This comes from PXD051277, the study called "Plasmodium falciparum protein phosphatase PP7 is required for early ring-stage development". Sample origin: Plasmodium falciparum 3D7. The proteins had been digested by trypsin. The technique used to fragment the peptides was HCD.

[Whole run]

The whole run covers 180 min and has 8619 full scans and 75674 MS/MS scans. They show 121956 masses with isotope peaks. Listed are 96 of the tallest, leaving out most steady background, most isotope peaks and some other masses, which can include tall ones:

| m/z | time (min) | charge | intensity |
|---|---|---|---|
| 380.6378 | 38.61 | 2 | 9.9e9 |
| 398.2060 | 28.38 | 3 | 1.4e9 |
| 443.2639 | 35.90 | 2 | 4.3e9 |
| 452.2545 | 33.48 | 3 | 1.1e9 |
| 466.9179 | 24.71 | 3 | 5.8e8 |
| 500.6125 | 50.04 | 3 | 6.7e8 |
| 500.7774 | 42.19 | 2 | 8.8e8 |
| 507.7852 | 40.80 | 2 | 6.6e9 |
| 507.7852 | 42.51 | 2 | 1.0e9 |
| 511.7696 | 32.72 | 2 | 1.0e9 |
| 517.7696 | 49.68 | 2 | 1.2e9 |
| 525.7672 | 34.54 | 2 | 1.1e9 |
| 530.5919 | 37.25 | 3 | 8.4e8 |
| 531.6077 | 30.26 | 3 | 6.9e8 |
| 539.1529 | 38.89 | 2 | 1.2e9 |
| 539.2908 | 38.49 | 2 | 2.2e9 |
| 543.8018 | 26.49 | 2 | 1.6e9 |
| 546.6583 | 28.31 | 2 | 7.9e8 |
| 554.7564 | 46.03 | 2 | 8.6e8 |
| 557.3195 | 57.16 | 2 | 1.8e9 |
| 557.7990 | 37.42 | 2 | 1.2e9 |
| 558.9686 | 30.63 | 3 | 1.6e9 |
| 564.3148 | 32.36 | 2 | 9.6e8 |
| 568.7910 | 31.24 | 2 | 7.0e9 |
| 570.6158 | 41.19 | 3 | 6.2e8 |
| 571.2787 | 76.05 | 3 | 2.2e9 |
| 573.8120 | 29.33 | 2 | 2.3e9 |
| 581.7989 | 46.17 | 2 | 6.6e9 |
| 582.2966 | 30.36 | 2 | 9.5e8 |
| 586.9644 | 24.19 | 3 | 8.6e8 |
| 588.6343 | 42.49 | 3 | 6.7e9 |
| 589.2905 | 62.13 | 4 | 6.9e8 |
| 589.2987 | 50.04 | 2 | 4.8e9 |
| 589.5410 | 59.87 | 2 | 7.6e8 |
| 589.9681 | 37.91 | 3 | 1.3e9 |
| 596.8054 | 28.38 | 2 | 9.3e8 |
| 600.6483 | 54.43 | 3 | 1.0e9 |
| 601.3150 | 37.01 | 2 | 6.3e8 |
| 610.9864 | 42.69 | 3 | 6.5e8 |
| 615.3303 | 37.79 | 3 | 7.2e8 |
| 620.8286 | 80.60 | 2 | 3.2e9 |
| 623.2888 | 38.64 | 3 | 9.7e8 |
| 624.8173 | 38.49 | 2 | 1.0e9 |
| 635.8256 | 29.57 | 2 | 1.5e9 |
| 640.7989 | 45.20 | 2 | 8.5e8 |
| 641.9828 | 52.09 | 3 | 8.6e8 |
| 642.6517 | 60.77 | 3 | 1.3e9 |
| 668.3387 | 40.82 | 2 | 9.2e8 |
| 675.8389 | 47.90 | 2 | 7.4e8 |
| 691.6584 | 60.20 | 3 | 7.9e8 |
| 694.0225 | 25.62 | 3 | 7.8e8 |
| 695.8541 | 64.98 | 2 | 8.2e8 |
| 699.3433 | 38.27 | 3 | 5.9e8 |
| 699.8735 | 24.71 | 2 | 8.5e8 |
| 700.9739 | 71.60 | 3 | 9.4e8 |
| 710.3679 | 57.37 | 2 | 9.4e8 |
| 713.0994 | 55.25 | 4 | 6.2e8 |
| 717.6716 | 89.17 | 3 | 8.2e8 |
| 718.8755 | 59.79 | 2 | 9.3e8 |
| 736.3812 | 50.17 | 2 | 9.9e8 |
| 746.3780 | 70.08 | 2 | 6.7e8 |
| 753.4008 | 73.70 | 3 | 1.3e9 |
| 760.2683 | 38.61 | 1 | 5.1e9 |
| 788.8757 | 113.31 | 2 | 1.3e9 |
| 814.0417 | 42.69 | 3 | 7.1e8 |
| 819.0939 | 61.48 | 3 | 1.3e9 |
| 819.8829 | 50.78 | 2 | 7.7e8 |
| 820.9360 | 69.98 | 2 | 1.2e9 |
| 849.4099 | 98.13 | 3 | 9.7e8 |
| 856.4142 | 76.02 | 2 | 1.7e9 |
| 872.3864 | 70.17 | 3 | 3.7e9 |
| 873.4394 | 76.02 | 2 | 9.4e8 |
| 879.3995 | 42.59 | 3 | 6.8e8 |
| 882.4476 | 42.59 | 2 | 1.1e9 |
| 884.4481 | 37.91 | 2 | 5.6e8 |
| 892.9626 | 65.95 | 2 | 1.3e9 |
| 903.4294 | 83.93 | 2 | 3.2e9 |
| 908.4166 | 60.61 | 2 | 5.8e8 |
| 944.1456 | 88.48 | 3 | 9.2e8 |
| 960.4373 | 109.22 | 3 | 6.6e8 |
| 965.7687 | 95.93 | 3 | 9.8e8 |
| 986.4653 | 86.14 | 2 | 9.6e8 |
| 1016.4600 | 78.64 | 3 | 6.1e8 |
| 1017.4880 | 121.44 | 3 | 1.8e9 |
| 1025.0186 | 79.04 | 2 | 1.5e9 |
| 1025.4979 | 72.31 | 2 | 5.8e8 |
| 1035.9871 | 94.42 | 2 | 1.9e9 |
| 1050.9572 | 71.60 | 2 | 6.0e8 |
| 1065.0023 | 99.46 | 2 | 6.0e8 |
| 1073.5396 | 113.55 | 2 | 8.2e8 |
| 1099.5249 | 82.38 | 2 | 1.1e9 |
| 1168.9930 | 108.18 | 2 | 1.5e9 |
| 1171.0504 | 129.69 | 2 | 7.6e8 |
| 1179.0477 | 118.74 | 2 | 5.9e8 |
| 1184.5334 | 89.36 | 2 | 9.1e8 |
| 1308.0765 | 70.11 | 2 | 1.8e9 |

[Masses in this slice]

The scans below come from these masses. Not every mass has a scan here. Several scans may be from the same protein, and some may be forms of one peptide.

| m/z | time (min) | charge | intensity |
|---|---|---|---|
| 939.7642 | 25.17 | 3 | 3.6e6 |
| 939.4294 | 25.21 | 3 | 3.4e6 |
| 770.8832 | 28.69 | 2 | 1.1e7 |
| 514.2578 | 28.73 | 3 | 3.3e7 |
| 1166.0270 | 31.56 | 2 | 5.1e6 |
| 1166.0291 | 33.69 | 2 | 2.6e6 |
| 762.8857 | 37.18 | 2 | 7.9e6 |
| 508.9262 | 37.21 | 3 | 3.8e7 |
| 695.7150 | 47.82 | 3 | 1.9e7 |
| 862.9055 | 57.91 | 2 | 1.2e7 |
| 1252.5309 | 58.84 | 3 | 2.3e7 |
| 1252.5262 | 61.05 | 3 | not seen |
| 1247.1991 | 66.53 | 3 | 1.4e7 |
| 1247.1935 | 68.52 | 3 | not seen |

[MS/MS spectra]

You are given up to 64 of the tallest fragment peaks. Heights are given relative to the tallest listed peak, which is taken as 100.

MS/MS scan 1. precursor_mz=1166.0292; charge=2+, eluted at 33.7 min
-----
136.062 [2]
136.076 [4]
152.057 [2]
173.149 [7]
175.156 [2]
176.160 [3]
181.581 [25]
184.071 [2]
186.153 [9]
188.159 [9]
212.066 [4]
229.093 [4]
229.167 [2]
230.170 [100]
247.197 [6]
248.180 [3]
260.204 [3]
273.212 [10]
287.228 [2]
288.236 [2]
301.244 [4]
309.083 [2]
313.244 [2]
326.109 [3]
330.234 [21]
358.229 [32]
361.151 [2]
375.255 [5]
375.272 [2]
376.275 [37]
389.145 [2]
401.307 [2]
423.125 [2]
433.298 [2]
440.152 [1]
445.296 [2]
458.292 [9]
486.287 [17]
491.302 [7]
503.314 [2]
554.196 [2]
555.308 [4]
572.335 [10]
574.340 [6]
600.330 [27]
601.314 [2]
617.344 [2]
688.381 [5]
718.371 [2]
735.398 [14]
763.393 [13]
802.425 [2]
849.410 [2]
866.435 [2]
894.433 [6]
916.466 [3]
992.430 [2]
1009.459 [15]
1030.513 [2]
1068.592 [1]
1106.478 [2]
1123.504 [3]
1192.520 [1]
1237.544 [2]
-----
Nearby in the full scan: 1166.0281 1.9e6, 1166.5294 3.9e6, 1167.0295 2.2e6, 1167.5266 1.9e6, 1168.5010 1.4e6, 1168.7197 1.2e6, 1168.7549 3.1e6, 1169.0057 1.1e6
ID: (tmt)-QQNYMDNNNNNNM(ox)DK(tmt) (confidence 99%)
Matched peaks: 136.076 (immonium Y), 229.093 (int(NN)), 230.170 (cleaved tag), 330.234 (a1+), 358.229 (b1+), 376.275 (y1+), 458.292 (a2+), 486.287 (b2+), 491.302 (y2+), 572.335 (a3+), 574.340 (y3-CH4SO+), 600.330 (b3+), 688.381 (y4-CH4SO+), 735.398 (a4+), 763.393 (b4+), 802.425 (y5-CH4SO+), 866.435 (a5+), 894.433 (b5+), 916.466 (y6-CH4SO+), 992.430 (b6-NH3+), 1009.459 (b6+), 1030.513 (y7-CH4SO+), 1106.478 (b7-NH3+), 1123.504 (b7+), 1237.544 (b8+)

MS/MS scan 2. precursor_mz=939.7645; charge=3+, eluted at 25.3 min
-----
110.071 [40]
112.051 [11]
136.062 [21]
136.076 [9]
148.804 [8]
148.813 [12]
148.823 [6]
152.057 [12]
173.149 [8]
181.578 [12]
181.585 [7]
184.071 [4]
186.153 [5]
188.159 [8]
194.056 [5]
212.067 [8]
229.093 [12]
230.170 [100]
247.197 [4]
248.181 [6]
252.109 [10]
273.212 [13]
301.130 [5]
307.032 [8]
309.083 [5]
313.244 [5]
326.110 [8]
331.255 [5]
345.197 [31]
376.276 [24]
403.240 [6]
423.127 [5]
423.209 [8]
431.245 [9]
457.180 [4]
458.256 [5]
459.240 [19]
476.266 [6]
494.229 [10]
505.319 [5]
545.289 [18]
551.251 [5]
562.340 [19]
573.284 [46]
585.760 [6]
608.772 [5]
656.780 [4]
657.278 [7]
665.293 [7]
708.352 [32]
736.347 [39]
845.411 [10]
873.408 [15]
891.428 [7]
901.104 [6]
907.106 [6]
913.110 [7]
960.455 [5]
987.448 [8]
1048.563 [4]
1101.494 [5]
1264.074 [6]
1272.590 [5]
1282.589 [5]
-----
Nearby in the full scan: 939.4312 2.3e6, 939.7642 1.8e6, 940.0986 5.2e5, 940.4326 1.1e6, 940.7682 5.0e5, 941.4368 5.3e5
ID: (tmt)-DNNYHNNNNINNSSS(ph)SRGEK(tmt) selected as M+1 (confidence 40%); or (tmt)-DNNYHNNNNINNSS(ph)SSRGEK(tmt) selected as M+1 (confidence 25%); or (tmt)-DNNYHNNNNINNS(ph)SSSRGEK(tmt) selected as M+1 (confidence 15%); or (tmt)-DNNYHNNNNINNSSSS(ph)RGEK(tmt) selected as M+1 (confidence 15%)
Matched peaks for the leading candidate: 110.071 (immonium H), 136.076 (immonium Y), 229.093 (int(NN)), 230.170 (cleaved tag), 252.109 (int(HN)), 301.130 (int(YH)), 345.197 (b1+), 376.276 (y1+), 403.240 (y5++), 431.245 (a2+), 457.180 (int(NNNN)), 459.240 (b2+), 494.229 (b6++), 505.319 (y2+), 545.289 (a3+), 551.251 (b7++), 562.340 (y3+), 573.284 (b3+), 656.780 (b9-NH3++), 657.278 (b9-NH3++ iso1), 665.293 (b9++), 708.352 (a4+), 736.347 (b4+), 845.411 (a5+), 873.408 (b5+), 987.448 (b6+), 1048.563 (y8-H3PO4+), 1101.494 (b7+)

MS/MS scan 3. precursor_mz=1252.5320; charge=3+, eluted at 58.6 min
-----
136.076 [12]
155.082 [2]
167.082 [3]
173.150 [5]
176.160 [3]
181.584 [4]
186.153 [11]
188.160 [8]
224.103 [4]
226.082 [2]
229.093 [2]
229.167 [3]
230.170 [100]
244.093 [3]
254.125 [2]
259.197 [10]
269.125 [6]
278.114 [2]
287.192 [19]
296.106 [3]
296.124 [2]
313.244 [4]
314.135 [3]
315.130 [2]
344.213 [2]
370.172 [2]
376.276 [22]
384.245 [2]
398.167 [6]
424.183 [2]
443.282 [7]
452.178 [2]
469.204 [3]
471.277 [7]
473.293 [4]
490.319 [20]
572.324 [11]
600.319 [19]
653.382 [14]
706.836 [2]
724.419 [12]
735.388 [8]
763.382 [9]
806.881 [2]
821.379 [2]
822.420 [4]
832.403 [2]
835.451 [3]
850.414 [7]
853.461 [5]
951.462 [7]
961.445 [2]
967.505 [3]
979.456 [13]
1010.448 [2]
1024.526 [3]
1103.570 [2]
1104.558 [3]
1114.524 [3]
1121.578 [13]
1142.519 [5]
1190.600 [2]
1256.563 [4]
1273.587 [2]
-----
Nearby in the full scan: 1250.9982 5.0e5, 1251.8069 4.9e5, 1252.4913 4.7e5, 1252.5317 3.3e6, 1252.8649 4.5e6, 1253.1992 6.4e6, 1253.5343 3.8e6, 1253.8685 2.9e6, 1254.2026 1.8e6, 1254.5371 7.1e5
ID: (tmt)-GPSEYSEYNRNNM(ox)C(cam)YENNS(ph)PGNEAYNK(tmt) (confidence 98%)
Matched peaks: 136.076 (immonium Y), 155.082 (int(PG)), 226.082 (int(EN-H2O)), 229.093 (int(NN)), 230.170 (cleaved tag), 244.093 (int(EN)), 259.197 (a1+), 269.125 (int(PGN)), 278.114 (int(YN)), 287.192 (b1+), 296.124 (int(PSE-H2O)), 314.135 (int(PSE)), 315.130 (int(NEA)), 376.276 (y1+), 384.245 (b2+), 398.167 (int(PGNE)), 443.282 (a3+), 469.204 (int(PGNEA)), 471.277 (b3+), 473.293 (y2-NH3+), 490.319 (y2+), 572.324 (a4+), 600.319 (b4+), 653.382 (y3+), 706.836 (b10++), 724.419 (y4+), 735.388 (a5+), 763.382 (b5+), 822.420 (a6+), 832.403 (b6-H2O+), 835.451 (y5-H2O+), 850.414 (b6+), 853.461 (y5+), 951.462 (a7+), 961.445 (b7-H2O+), 967.505 (y6+), 979.456 (b7+), 1024.526 (y7+), 1103.570 (y8-H2O+), 1104.558 (y8-NH3+), 1114.524 (a8+), 1121.578 (y8+), 1142.519 (b8+), 1190.600 (y9-H3PO4+), 1256.563 (b9+)

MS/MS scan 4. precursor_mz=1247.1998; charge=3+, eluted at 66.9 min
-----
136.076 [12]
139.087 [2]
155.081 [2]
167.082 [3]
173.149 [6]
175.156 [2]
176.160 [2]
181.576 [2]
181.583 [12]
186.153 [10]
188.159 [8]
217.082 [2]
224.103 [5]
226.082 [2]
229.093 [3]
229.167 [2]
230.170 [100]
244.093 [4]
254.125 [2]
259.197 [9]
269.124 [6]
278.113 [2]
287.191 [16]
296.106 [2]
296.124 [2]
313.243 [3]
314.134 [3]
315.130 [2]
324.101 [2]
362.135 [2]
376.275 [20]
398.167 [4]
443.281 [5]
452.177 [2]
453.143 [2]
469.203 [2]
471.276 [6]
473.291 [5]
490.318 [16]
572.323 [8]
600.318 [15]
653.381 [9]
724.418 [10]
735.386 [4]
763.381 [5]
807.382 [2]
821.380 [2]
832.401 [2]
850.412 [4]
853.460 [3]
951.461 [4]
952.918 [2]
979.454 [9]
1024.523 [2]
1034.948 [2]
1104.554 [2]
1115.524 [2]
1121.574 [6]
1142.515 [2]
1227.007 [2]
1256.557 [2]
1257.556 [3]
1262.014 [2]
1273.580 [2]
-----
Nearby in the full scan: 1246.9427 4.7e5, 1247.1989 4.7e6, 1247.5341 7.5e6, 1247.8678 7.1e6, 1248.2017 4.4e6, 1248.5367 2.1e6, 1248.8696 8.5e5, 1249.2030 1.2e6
Compared with scan 3, the neutral mass is about 16.00 Da lighter. The peaks in common include scan 3's b9+, y1+, y2+, y3+, y4+, y5+, y7+ and y8+.
ID: (tmt)-GPSEYSEYNRNNMC(cam)YENNS(ph)PGNEAYNK(tmt) (confidence 90%); or (tmt)-GPSEYSEYNRNNMC(cam)Y(ph)ENNSPGNEAYNK(tmt) (confidence 10%)
Matched peaks for the leading candidate: 136.076 (immonium Y), 155.081 (int(PG)), 217.082 (int(SE)), 226.082 (int(EN-H2O)), 229.093 (int(NN)), 230.170 (cleaved tag), 244.093 (int(EN)), 259.197 (a1+), 269.124 (int(PGN)), 278.113 (int(YN)), 287.191 (b1+), 296.106 (int(C(cam)Y-CO)), 296.124 (int(PSE-H2O)), 314.134 (int(PSE)), 315.130 (int(NEA)), 324.101 (int(C(cam)Y)), 376.275 (y1+), 398.167 (int(PGNE)), 443.281 (a3+), 453.143 (int(C(cam)YE)), 469.203 (int(PGNEA)), 471.276 (b3+), 473.291 (y2-NH3+), 490.318 (y2+), 572.323 (a4+), 600.318 (b4+), 653.381 (y3+), 724.418 (y4+), 735.386 (a5+), 763.381 (b5+), 832.401 (b6-H2O+), 850.412 (b6+), 853.460 (y5+), 951.461 (a7+), 979.454 (b7+), 1024.523 (y7+), 1104.554 (y8-NH3+), 1121.574 (y8+), 1142.515 (b8+), 1256.557 (b9+), 1257.556 (b9+ iso1)

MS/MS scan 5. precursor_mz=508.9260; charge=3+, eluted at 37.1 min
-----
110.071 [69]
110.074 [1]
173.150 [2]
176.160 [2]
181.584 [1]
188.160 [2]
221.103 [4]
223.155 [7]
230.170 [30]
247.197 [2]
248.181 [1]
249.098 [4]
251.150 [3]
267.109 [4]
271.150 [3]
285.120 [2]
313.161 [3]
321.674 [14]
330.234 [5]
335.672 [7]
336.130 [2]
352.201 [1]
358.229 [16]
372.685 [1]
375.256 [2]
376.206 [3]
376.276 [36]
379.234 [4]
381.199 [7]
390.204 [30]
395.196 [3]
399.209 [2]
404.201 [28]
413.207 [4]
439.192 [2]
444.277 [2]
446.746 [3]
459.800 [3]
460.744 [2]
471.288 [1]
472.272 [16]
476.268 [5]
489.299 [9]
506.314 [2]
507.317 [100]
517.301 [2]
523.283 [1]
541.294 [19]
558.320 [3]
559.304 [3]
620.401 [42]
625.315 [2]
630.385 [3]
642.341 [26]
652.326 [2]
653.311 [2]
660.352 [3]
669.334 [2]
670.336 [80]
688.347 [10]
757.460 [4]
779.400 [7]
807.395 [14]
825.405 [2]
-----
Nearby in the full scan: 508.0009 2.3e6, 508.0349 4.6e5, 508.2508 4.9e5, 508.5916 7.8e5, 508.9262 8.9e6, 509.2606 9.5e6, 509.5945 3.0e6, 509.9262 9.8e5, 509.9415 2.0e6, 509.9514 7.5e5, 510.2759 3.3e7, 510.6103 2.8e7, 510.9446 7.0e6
ID: (tmt)-QNS(ph)EHIMK(tmt) (confidence 99%)
Matched peaks: 110.071 (immonium H), 223.155 (int(HI-CO)), 230.170 (cleaved tag), 249.098 (int(EH-H2O)), 251.150 (int(HI)), 267.109 (int(EH)), 330.234 (a1+), 358.229 (b1+), 376.276 (y1+), 379.234 (y4++), 404.201 (b5-H3PO4++), 444.277 (a2+), 460.744 (b6-H3PO4++), 472.272 (b2+), 476.268 (precursor-H3PO4+++), 507.317 (y2+), 541.294 (b3-H3PO4+), 620.401 (y3+), 670.336 (b4-H3PO4+), 757.460 (y4+), 807.395 (b5-H3PO4+)

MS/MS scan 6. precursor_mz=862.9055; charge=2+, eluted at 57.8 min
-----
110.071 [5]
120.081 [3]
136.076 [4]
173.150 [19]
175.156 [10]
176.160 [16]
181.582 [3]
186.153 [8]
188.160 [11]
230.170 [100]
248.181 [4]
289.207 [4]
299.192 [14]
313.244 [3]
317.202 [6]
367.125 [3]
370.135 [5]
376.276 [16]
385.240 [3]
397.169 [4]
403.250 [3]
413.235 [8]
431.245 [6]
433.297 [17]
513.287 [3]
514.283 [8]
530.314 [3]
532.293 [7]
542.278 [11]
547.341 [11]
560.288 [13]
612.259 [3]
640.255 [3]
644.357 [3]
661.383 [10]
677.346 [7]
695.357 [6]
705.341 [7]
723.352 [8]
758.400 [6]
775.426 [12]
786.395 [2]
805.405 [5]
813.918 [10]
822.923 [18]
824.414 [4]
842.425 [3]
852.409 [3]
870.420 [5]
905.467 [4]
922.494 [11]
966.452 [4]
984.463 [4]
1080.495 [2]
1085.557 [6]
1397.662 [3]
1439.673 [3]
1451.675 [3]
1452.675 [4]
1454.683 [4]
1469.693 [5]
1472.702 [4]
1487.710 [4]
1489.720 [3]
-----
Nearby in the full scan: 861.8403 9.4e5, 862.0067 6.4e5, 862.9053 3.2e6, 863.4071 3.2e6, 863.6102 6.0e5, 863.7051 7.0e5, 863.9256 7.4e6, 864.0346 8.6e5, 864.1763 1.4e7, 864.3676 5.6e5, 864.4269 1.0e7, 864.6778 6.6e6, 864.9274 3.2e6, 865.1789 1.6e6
ID: (tmt)-S(ph)NEYFNNNGK(tmt) (confidence 99%)
Matched peaks: 120.081 (immonium F), 136.076 (immonium Y), 230.170 (cleaved tag), 376.276 (y1+), 397.169 (b1+), 413.235 (b2-H3PO4+), 433.297 (y2+), 530.314 (y3-NH3+), 542.278 (b3-H3PO4+), 547.341 (y3+), 612.259 (a3+), 640.255 (b3+), 644.357 (y4-NH3+), 661.383 (y4+), 705.341 (b4-H3PO4+), 758.400 (y5-NH3+), 775.426 (y5+), 813.918 (precursor-H3PO4++), 852.409 (b5-H3PO4+), 905.467 (y6-NH3+), 922.494 (y6+), 966.452 (b6-H3PO4+), 1080.495 (b7-H3PO4+), 1085.557 (y7+)

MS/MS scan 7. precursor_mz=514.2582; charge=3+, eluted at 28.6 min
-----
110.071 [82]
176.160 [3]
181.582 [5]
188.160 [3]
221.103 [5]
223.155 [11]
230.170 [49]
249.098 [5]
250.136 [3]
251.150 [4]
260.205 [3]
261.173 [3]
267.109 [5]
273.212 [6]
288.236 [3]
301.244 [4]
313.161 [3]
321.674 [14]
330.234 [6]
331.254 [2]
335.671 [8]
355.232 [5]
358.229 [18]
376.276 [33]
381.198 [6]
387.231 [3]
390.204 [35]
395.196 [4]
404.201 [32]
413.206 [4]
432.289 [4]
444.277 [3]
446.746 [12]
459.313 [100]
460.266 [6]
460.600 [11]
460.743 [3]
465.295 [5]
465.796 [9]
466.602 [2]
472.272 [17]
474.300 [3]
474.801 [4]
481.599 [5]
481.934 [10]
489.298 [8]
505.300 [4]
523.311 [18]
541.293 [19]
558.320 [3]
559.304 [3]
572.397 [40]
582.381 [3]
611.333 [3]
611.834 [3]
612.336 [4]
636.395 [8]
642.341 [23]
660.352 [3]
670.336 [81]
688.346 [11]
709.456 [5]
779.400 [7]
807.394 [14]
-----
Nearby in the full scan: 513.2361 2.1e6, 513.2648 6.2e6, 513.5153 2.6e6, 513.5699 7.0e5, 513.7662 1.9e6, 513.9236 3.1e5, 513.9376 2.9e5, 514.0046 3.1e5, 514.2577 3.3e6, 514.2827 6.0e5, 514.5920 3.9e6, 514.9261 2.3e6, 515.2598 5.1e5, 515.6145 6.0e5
Relative to scan 5, this peptide measures about 16.00 Da heavier. The peaks in common include that scan's b1+, b2+ and y1+. Shifted by that mass, divided by the ion's charge: that scan's y2+ to 523.311, y3+ to 636.395, y4++ to 387.231.
ID: (tmt)-QNS(ph)EHIM(ox)K(tmt) (confidence 99%)
Matched peaks: 110.071 (immonium H), 223.155 (int(HI-CO)), 230.170 (cleaved tag), 249.098 (int(EH-H2O)), 251.150 (int(HI)), 267.109 (int(EH)), 330.234 (a1+), 355.232 (y4-CH4SO++), 358.229 (b1+), 376.276 (y1+), 387.231 (y4++), 404.201 (b5-H3PO4++), 444.277 (a2+), 459.313 (y2-CH4SO+), 460.743 (b6-H3PO4++), 472.272 (b2+), 481.599 (precursor-H3PO4+++), 505.300 (y2-H2O+), 523.311 (y2+), 541.293 (b3-H3PO4+), 572.397 (y3-CH4SO+), 636.395 (y3+), 670.336 (b4-H3PO4+), 709.456 (y4-CH4SO+), 807.394 (b5-H3PO4+)

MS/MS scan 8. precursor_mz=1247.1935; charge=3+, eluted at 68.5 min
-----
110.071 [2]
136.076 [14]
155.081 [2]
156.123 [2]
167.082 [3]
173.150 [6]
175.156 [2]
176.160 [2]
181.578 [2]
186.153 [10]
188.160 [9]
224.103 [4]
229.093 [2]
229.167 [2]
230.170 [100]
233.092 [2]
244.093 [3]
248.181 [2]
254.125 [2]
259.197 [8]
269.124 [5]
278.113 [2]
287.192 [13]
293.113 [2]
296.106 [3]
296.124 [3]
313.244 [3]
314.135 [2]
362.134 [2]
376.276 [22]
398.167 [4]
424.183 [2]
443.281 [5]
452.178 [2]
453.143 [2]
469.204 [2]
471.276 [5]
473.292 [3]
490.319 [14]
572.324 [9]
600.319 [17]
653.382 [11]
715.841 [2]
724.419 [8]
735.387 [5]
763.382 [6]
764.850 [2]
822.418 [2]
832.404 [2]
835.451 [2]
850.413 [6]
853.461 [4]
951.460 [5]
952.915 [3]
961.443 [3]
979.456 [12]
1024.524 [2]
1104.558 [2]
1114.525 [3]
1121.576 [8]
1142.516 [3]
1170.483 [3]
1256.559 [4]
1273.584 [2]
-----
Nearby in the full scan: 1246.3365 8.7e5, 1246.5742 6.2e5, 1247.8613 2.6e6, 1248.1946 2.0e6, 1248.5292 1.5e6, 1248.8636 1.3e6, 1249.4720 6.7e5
The same precursor as scan 4, but 2 min later. Shared peaks include scan 4's b9+, y1+, y2+, y3+, y4+, y5+, y7+ and y8+.
ID: (tmt)-GPSEYSEYNRNNMC(cam)YENNS(ph)PGNEAYNK(tmt) (confidence 90%); or (tmt)-GPSEYSEYNRNNMC(cam)Y(ph)ENNSPGNEAYNK(tmt) (confidence 10%)
Matched peaks for the leading candidate: 136.076 (immonium Y), 155.081 (int(PG)), 229.093 (int(NN)), 230.170 (cleaved tag), 244.093 (int(EN)), 259.197 (a1+), 269.124 (int(PGN)), 278.113 (int(YN)), 287.192 (b1+), 293.113 (int(EY)), 296.124 (int(PSE-H2O)), 314.135 (int(PSE)), 376.276 (y1+), 398.167 (int(PGNE)), 443.281 (a3+), 453.143 (int(C(cam)YE)), 469.204 (int(PGNEA)), 471.276 (b3+), 473.292 (y2-NH3+), 490.319 (y2+), 572.324 (a4+), 600.319 (b4+), 653.382 (y3+), 724.419 (y4+), 735.387 (a5+), 763.382 (b5+), 822.418 (a6+), 832.404 (b6-H2O+), 835.451 (y5-H2O+), 850.413 (b6+), 853.461 (y5+), 951.460 (a7+), 961.443 (b7-H2O+), 979.456 (b7+), 1024.524 (y7+), 1104.558 (y8-NH3+), 1114.525 (a8+), 1121.576 (y8+), 1142.516 (b8+), 1256.559 (b9+)

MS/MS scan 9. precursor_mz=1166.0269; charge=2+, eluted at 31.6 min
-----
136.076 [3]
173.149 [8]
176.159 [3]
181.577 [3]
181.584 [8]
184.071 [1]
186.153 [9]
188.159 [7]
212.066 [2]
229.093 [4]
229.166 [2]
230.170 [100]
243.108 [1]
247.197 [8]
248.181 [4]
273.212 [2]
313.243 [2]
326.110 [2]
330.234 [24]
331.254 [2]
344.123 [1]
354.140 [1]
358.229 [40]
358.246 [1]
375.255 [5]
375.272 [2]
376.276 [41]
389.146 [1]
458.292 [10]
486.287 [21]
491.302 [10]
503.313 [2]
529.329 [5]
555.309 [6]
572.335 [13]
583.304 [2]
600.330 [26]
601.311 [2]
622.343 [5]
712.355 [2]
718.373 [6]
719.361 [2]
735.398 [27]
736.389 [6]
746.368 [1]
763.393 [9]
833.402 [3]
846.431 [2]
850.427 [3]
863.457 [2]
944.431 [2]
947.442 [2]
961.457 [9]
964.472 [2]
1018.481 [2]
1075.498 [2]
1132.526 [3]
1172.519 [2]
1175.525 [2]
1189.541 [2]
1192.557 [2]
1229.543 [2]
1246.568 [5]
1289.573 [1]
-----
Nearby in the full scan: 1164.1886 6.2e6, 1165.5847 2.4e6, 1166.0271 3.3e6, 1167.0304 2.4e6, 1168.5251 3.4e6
The same precursor as scan 1, but 2 min earlier. A modification may sit on another residue here, which would move the fragments between the two sites. Shared peaks include scan 1's b1+, b2+, b3+, b4+, y1+ and y2+.
ID: (tmt)-QQNYM(ox)DNNNNNNMDK(tmt) (confidence 99%)
Matched peaks: 136.076 (immonium Y), 229.093 (int(NN)), 230.170 (cleaved tag), 243.108 (int(QN)), 330.234 (a1+), 344.123 (int(DNN)), 358.229 (b1+), 376.276 (y1+), 458.292 (a2+), 486.287 (b2+), 491.302 (y2+), 572.335 (a3+), 583.304 (b3-NH3+), 600.330 (b3+), 622.343 (y3+), 718.373 (y4-H2O+), 719.361 (y4-NH3+), 735.398 (a4+), 736.389 (y4+), 746.368 (b4-NH3+), 763.393 (b4+), 833.402 (y5-NH3+), 846.431 (b5-CH4SO+), 850.427 (y5+), 947.442 (y6-NH3+), 961.457 (b6-CH4SO+), 964.472 (y6+), 1075.498 (b7-CH4SO+), 1175.525 (y8-NH3+), 1189.541 (b8-CH4SO+), 1192.557 (y8+), 1289.573 (y9-NH3+)

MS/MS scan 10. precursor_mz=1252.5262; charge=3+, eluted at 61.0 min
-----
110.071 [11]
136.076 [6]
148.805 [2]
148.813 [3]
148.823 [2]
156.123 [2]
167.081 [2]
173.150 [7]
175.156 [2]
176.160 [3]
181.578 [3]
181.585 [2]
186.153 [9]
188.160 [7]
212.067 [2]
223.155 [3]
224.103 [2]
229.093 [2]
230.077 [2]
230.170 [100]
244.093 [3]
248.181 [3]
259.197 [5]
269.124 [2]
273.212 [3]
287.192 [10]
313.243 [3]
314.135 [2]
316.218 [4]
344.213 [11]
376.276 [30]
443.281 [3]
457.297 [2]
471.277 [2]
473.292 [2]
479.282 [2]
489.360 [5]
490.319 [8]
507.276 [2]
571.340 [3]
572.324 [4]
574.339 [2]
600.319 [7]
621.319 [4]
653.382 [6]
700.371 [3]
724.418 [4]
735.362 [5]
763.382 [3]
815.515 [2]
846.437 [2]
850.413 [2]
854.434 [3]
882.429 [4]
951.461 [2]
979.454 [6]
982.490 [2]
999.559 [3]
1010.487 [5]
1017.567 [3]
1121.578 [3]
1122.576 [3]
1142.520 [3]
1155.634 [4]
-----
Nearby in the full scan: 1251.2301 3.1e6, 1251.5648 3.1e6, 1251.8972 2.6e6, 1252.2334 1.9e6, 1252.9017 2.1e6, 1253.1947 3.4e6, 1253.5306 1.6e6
Same precursor as scan 3, but 2 min later. Shared peaks include that scan's b6+, b7+, b8+, y1+, y2+, y3+, y4+ and y8+.
ID: (tmt)-GPSEYSEYNRNNM(ox)C(cam)YENNS(ph)PGNEAYNK(tmt) (confidence 80%); or (tmt)-GPSEYSEYNRNNM(ox)C(cam)Y(ph)ENNSPGNEAYNK(tmt) (confidence 10%)
Matched peaks for the leading candidate: 136.076 (immonium Y), 230.170 (cleaved tag), 259.197 (a1+), 269.124 (int(PGN)), 287.192 (b1+), 314.135 (int(PSE)), 376.276 (y1+), 443.281 (a3+), 471.277 (b3+), 473.292 (y2-NH3+), 490.319 (y2+), 572.324 (a4+), 600.319 (b4+), 653.382 (y3+), 724.418 (y4+), 763.382 (b5+), 850.413 (b6+), 951.461 (a7+), 979.454 (b7+), 1121.578 (y8+), 1122.576 (y8+ iso1), 1142.520 (b8+)

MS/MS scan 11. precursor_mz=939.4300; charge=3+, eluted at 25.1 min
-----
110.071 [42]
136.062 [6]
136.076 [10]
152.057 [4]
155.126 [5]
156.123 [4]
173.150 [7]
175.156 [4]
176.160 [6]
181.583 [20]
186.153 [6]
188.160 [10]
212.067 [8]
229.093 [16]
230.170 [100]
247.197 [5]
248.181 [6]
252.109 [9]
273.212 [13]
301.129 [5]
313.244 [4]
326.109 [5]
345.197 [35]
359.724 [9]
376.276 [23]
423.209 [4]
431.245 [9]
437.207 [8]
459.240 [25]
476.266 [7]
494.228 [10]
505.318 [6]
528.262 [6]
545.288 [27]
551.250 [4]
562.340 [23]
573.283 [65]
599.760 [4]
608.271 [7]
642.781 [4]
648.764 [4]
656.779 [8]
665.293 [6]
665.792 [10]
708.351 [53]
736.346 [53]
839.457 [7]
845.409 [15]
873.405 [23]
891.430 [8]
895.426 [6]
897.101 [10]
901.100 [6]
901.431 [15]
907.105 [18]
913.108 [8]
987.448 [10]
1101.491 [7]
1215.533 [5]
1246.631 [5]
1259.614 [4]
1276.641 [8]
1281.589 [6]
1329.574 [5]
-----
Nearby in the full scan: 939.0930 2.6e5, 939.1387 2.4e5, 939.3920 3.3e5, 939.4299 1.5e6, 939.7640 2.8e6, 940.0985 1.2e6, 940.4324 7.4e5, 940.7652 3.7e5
ID: (tmt)-DNNYHNNNNINNSSS(ph)SRGEK(tmt) (confidence 25%); or (tmt)-DNNYHNNNNINNSSSS(ph)RGEK(tmt) (confidence 25%); or (tmt)-DNNYHNNNNINNSS(ph)SSRGEK(tmt) (confidence 25%); or (tmt)-DNNYHNNNNINNS(ph)SSSRGEK(tmt) (confidence 20%)
Matched peaks for the leading candidate: 110.071 (immonium H), 136.076 (immonium Y), 229.093 (int(NN)), 230.170 (cleaved tag), 252.109 (int(HN)), 301.129 (int(YH)), 345.197 (b1+), 359.724 (y4++), 376.276 (y1+), 431.245 (a2+), 437.207 (b5++), 459.240 (b2+), 494.228 (b6++), 505.318 (y2+), 545.288 (a3+), 551.250 (b7++), 562.340 (y3+), 573.283 (b3+), 599.760 (b8-NH3++), 608.271 (b8++), 656.779 (b9-NH3++), 665.293 (b9++), 665.792 (b9++ iso1), 708.351 (a4+), 736.346 (b4+), 845.409 (a5+), 873.405 (b5+), 987.448 (b6+), 1101.491 (b7+), 1215.533 (b8+), 1276.641 (y10-H3PO4+), 1329.574 (b9+)

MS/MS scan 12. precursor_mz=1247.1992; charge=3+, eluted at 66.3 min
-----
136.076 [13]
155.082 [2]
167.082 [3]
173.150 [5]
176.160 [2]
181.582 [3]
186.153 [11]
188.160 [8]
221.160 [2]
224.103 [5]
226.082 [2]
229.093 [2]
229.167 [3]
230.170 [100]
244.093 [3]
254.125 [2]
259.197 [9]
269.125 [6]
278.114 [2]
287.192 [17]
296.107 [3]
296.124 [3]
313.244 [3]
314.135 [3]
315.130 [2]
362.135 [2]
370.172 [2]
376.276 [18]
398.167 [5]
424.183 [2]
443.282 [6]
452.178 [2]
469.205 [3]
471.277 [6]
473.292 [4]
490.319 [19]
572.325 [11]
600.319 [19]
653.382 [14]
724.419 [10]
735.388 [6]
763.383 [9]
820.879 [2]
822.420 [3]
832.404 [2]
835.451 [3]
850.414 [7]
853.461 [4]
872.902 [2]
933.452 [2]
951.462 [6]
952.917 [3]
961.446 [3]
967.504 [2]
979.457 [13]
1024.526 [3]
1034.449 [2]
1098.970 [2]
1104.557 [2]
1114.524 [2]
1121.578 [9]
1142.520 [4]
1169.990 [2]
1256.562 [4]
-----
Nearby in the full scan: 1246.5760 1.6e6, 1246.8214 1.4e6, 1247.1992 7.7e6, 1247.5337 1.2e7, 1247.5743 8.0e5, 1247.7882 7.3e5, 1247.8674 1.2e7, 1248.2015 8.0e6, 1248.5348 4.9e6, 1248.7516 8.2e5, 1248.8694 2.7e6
Same precursor as scan 4. Recurring here: scan 4's b9+, y1+, y2+, y3+, y4+, y5+, y7+ and y8+.
ID: (tmt)-GPSEYSEYNRNNMC(cam)YENNS(ph)PGNEAYNK(tmt) (confidence 90%); or (tmt)-GPSEYSEYNRNNMC(cam)Y(ph)ENNSPGNEAYNK(tmt) (confidence 10%)
Matched peaks for the leading candidate: 136.076 (immonium Y), 155.082 (int(PG)), 226.082 (int(EN-H2O)), 229.093 (int(NN)), 230.170 (cleaved tag), 244.093 (int(EN)), 259.197 (a1+), 269.125 (int(PGN)), 278.114 (int(YN)), 287.192 (b1+), 296.124 (int(PSE-H2O)), 314.135 (int(PSE)), 315.130 (int(NEA)), 376.276 (y1+), 398.167 (int(PGNE)), 443.282 (a3+), 469.205 (int(PGNEA)), 471.277 (b3+), 473.292 (y2-NH3+), 490.319 (y2+), 572.325 (a4+), 600.319 (b4+), 653.382 (y3+), 724.419 (y4+), 735.388 (a5+), 763.383 (b5+), 820.879 (b12++), 822.420 (a6+), 832.404 (b6-H2O+), 835.451 (y5-H2O+), 850.414 (b6+), 853.461 (y5+), 951.462 (a7+), 961.446 (b7-H2O+), 967.504 (y6+), 979.457 (b7+), 1024.526 (y7+), 1104.557 (y8-NH3+), 1114.524 (a8+), 1121.578 (y8+), 1142.520 (b8+), 1256.562 (b9+)

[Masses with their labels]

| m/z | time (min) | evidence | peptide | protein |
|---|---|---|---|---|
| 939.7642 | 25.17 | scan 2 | (tmt)-DNNYHNNNNINNSSS(ph)SRGEK(tmt) selected as M+1 (site uncertain) | Replication protein A1, large subunit (Q9U0J0) |
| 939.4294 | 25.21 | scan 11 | (tmt)-DNNYHNNNNINNSSS(ph)SRGEK(tmt) (site uncertain) | Replication protein A1, large subunit (Q9U0J0) |
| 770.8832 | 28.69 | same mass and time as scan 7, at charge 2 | (tmt)-QNS(ph)EHIM(ox)K(tmt) | Replication protein A1, large subunit (Q9U0J0) |
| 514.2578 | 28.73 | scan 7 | (tmt)-QNS(ph)EHIM(ox)K(tmt) | Replication protein A1, large subunit (Q9U0J0) |
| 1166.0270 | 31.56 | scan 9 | (tmt)-QQNYM(ox)DNNNNNNMDK(tmt) | Replication protein A1, large subunit (Q9U0J0) |
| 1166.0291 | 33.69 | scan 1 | (tmt)-QQNYMDNNNNNNM(ox)DK(tmt) | Replication protein A1, large subunit (Q9U0J0) |
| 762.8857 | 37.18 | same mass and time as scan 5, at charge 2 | (tmt)-QNS(ph)EHIMK(tmt) | Replication protein A1, large subunit (Q9U0J0) |
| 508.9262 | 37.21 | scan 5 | (tmt)-QNS(ph)EHIMK(tmt) | Replication protein A1, large subunit (Q9U0J0) |
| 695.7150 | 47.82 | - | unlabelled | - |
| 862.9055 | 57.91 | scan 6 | (tmt)-S(ph)NEYFNNNGK(tmt) | Replication protein A1, large subunit (Q9U0J0) |
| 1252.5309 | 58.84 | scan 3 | (tmt)-GPSEYSEYNRNNM(ox)C(cam)YENNS(ph)PGNEAYNK(tmt) | Replication protein A1, large subunit (Q9U0J0) |
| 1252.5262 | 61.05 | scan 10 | (tmt)-GPSEYSEYNRNNM(ox)C(cam)YENNS(ph)PGNEAYNK(tmt) (site uncertain) | Replication protein A1, large subunit (Q9U0J0) |
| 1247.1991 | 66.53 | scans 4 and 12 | (tmt)-GPSEYSEYNRNNMC(cam)YENNS(ph)PGNEAYNK(tmt) (site uncertain) | Replication protein A1, large subunit (Q9U0J0) |
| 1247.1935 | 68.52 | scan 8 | (tmt)-GPSEYSEYNRNNMC(cam)YENNS(ph)PGNEAYNK(tmt) (site uncertain) | Replication protein A1, large subunit (Q9U0J0) |

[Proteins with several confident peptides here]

- Scans 1, 2, 3, 4, 5, 6, 7, 8, 9, 10, 11 and 12: 5 peptides of Replication protein A1, large subunit (PF3D7_0409600, Q9U0J0). These scans cover residues 240-259, 269-278, 288-295, 317-331 and 375-401 of its 1145 residues.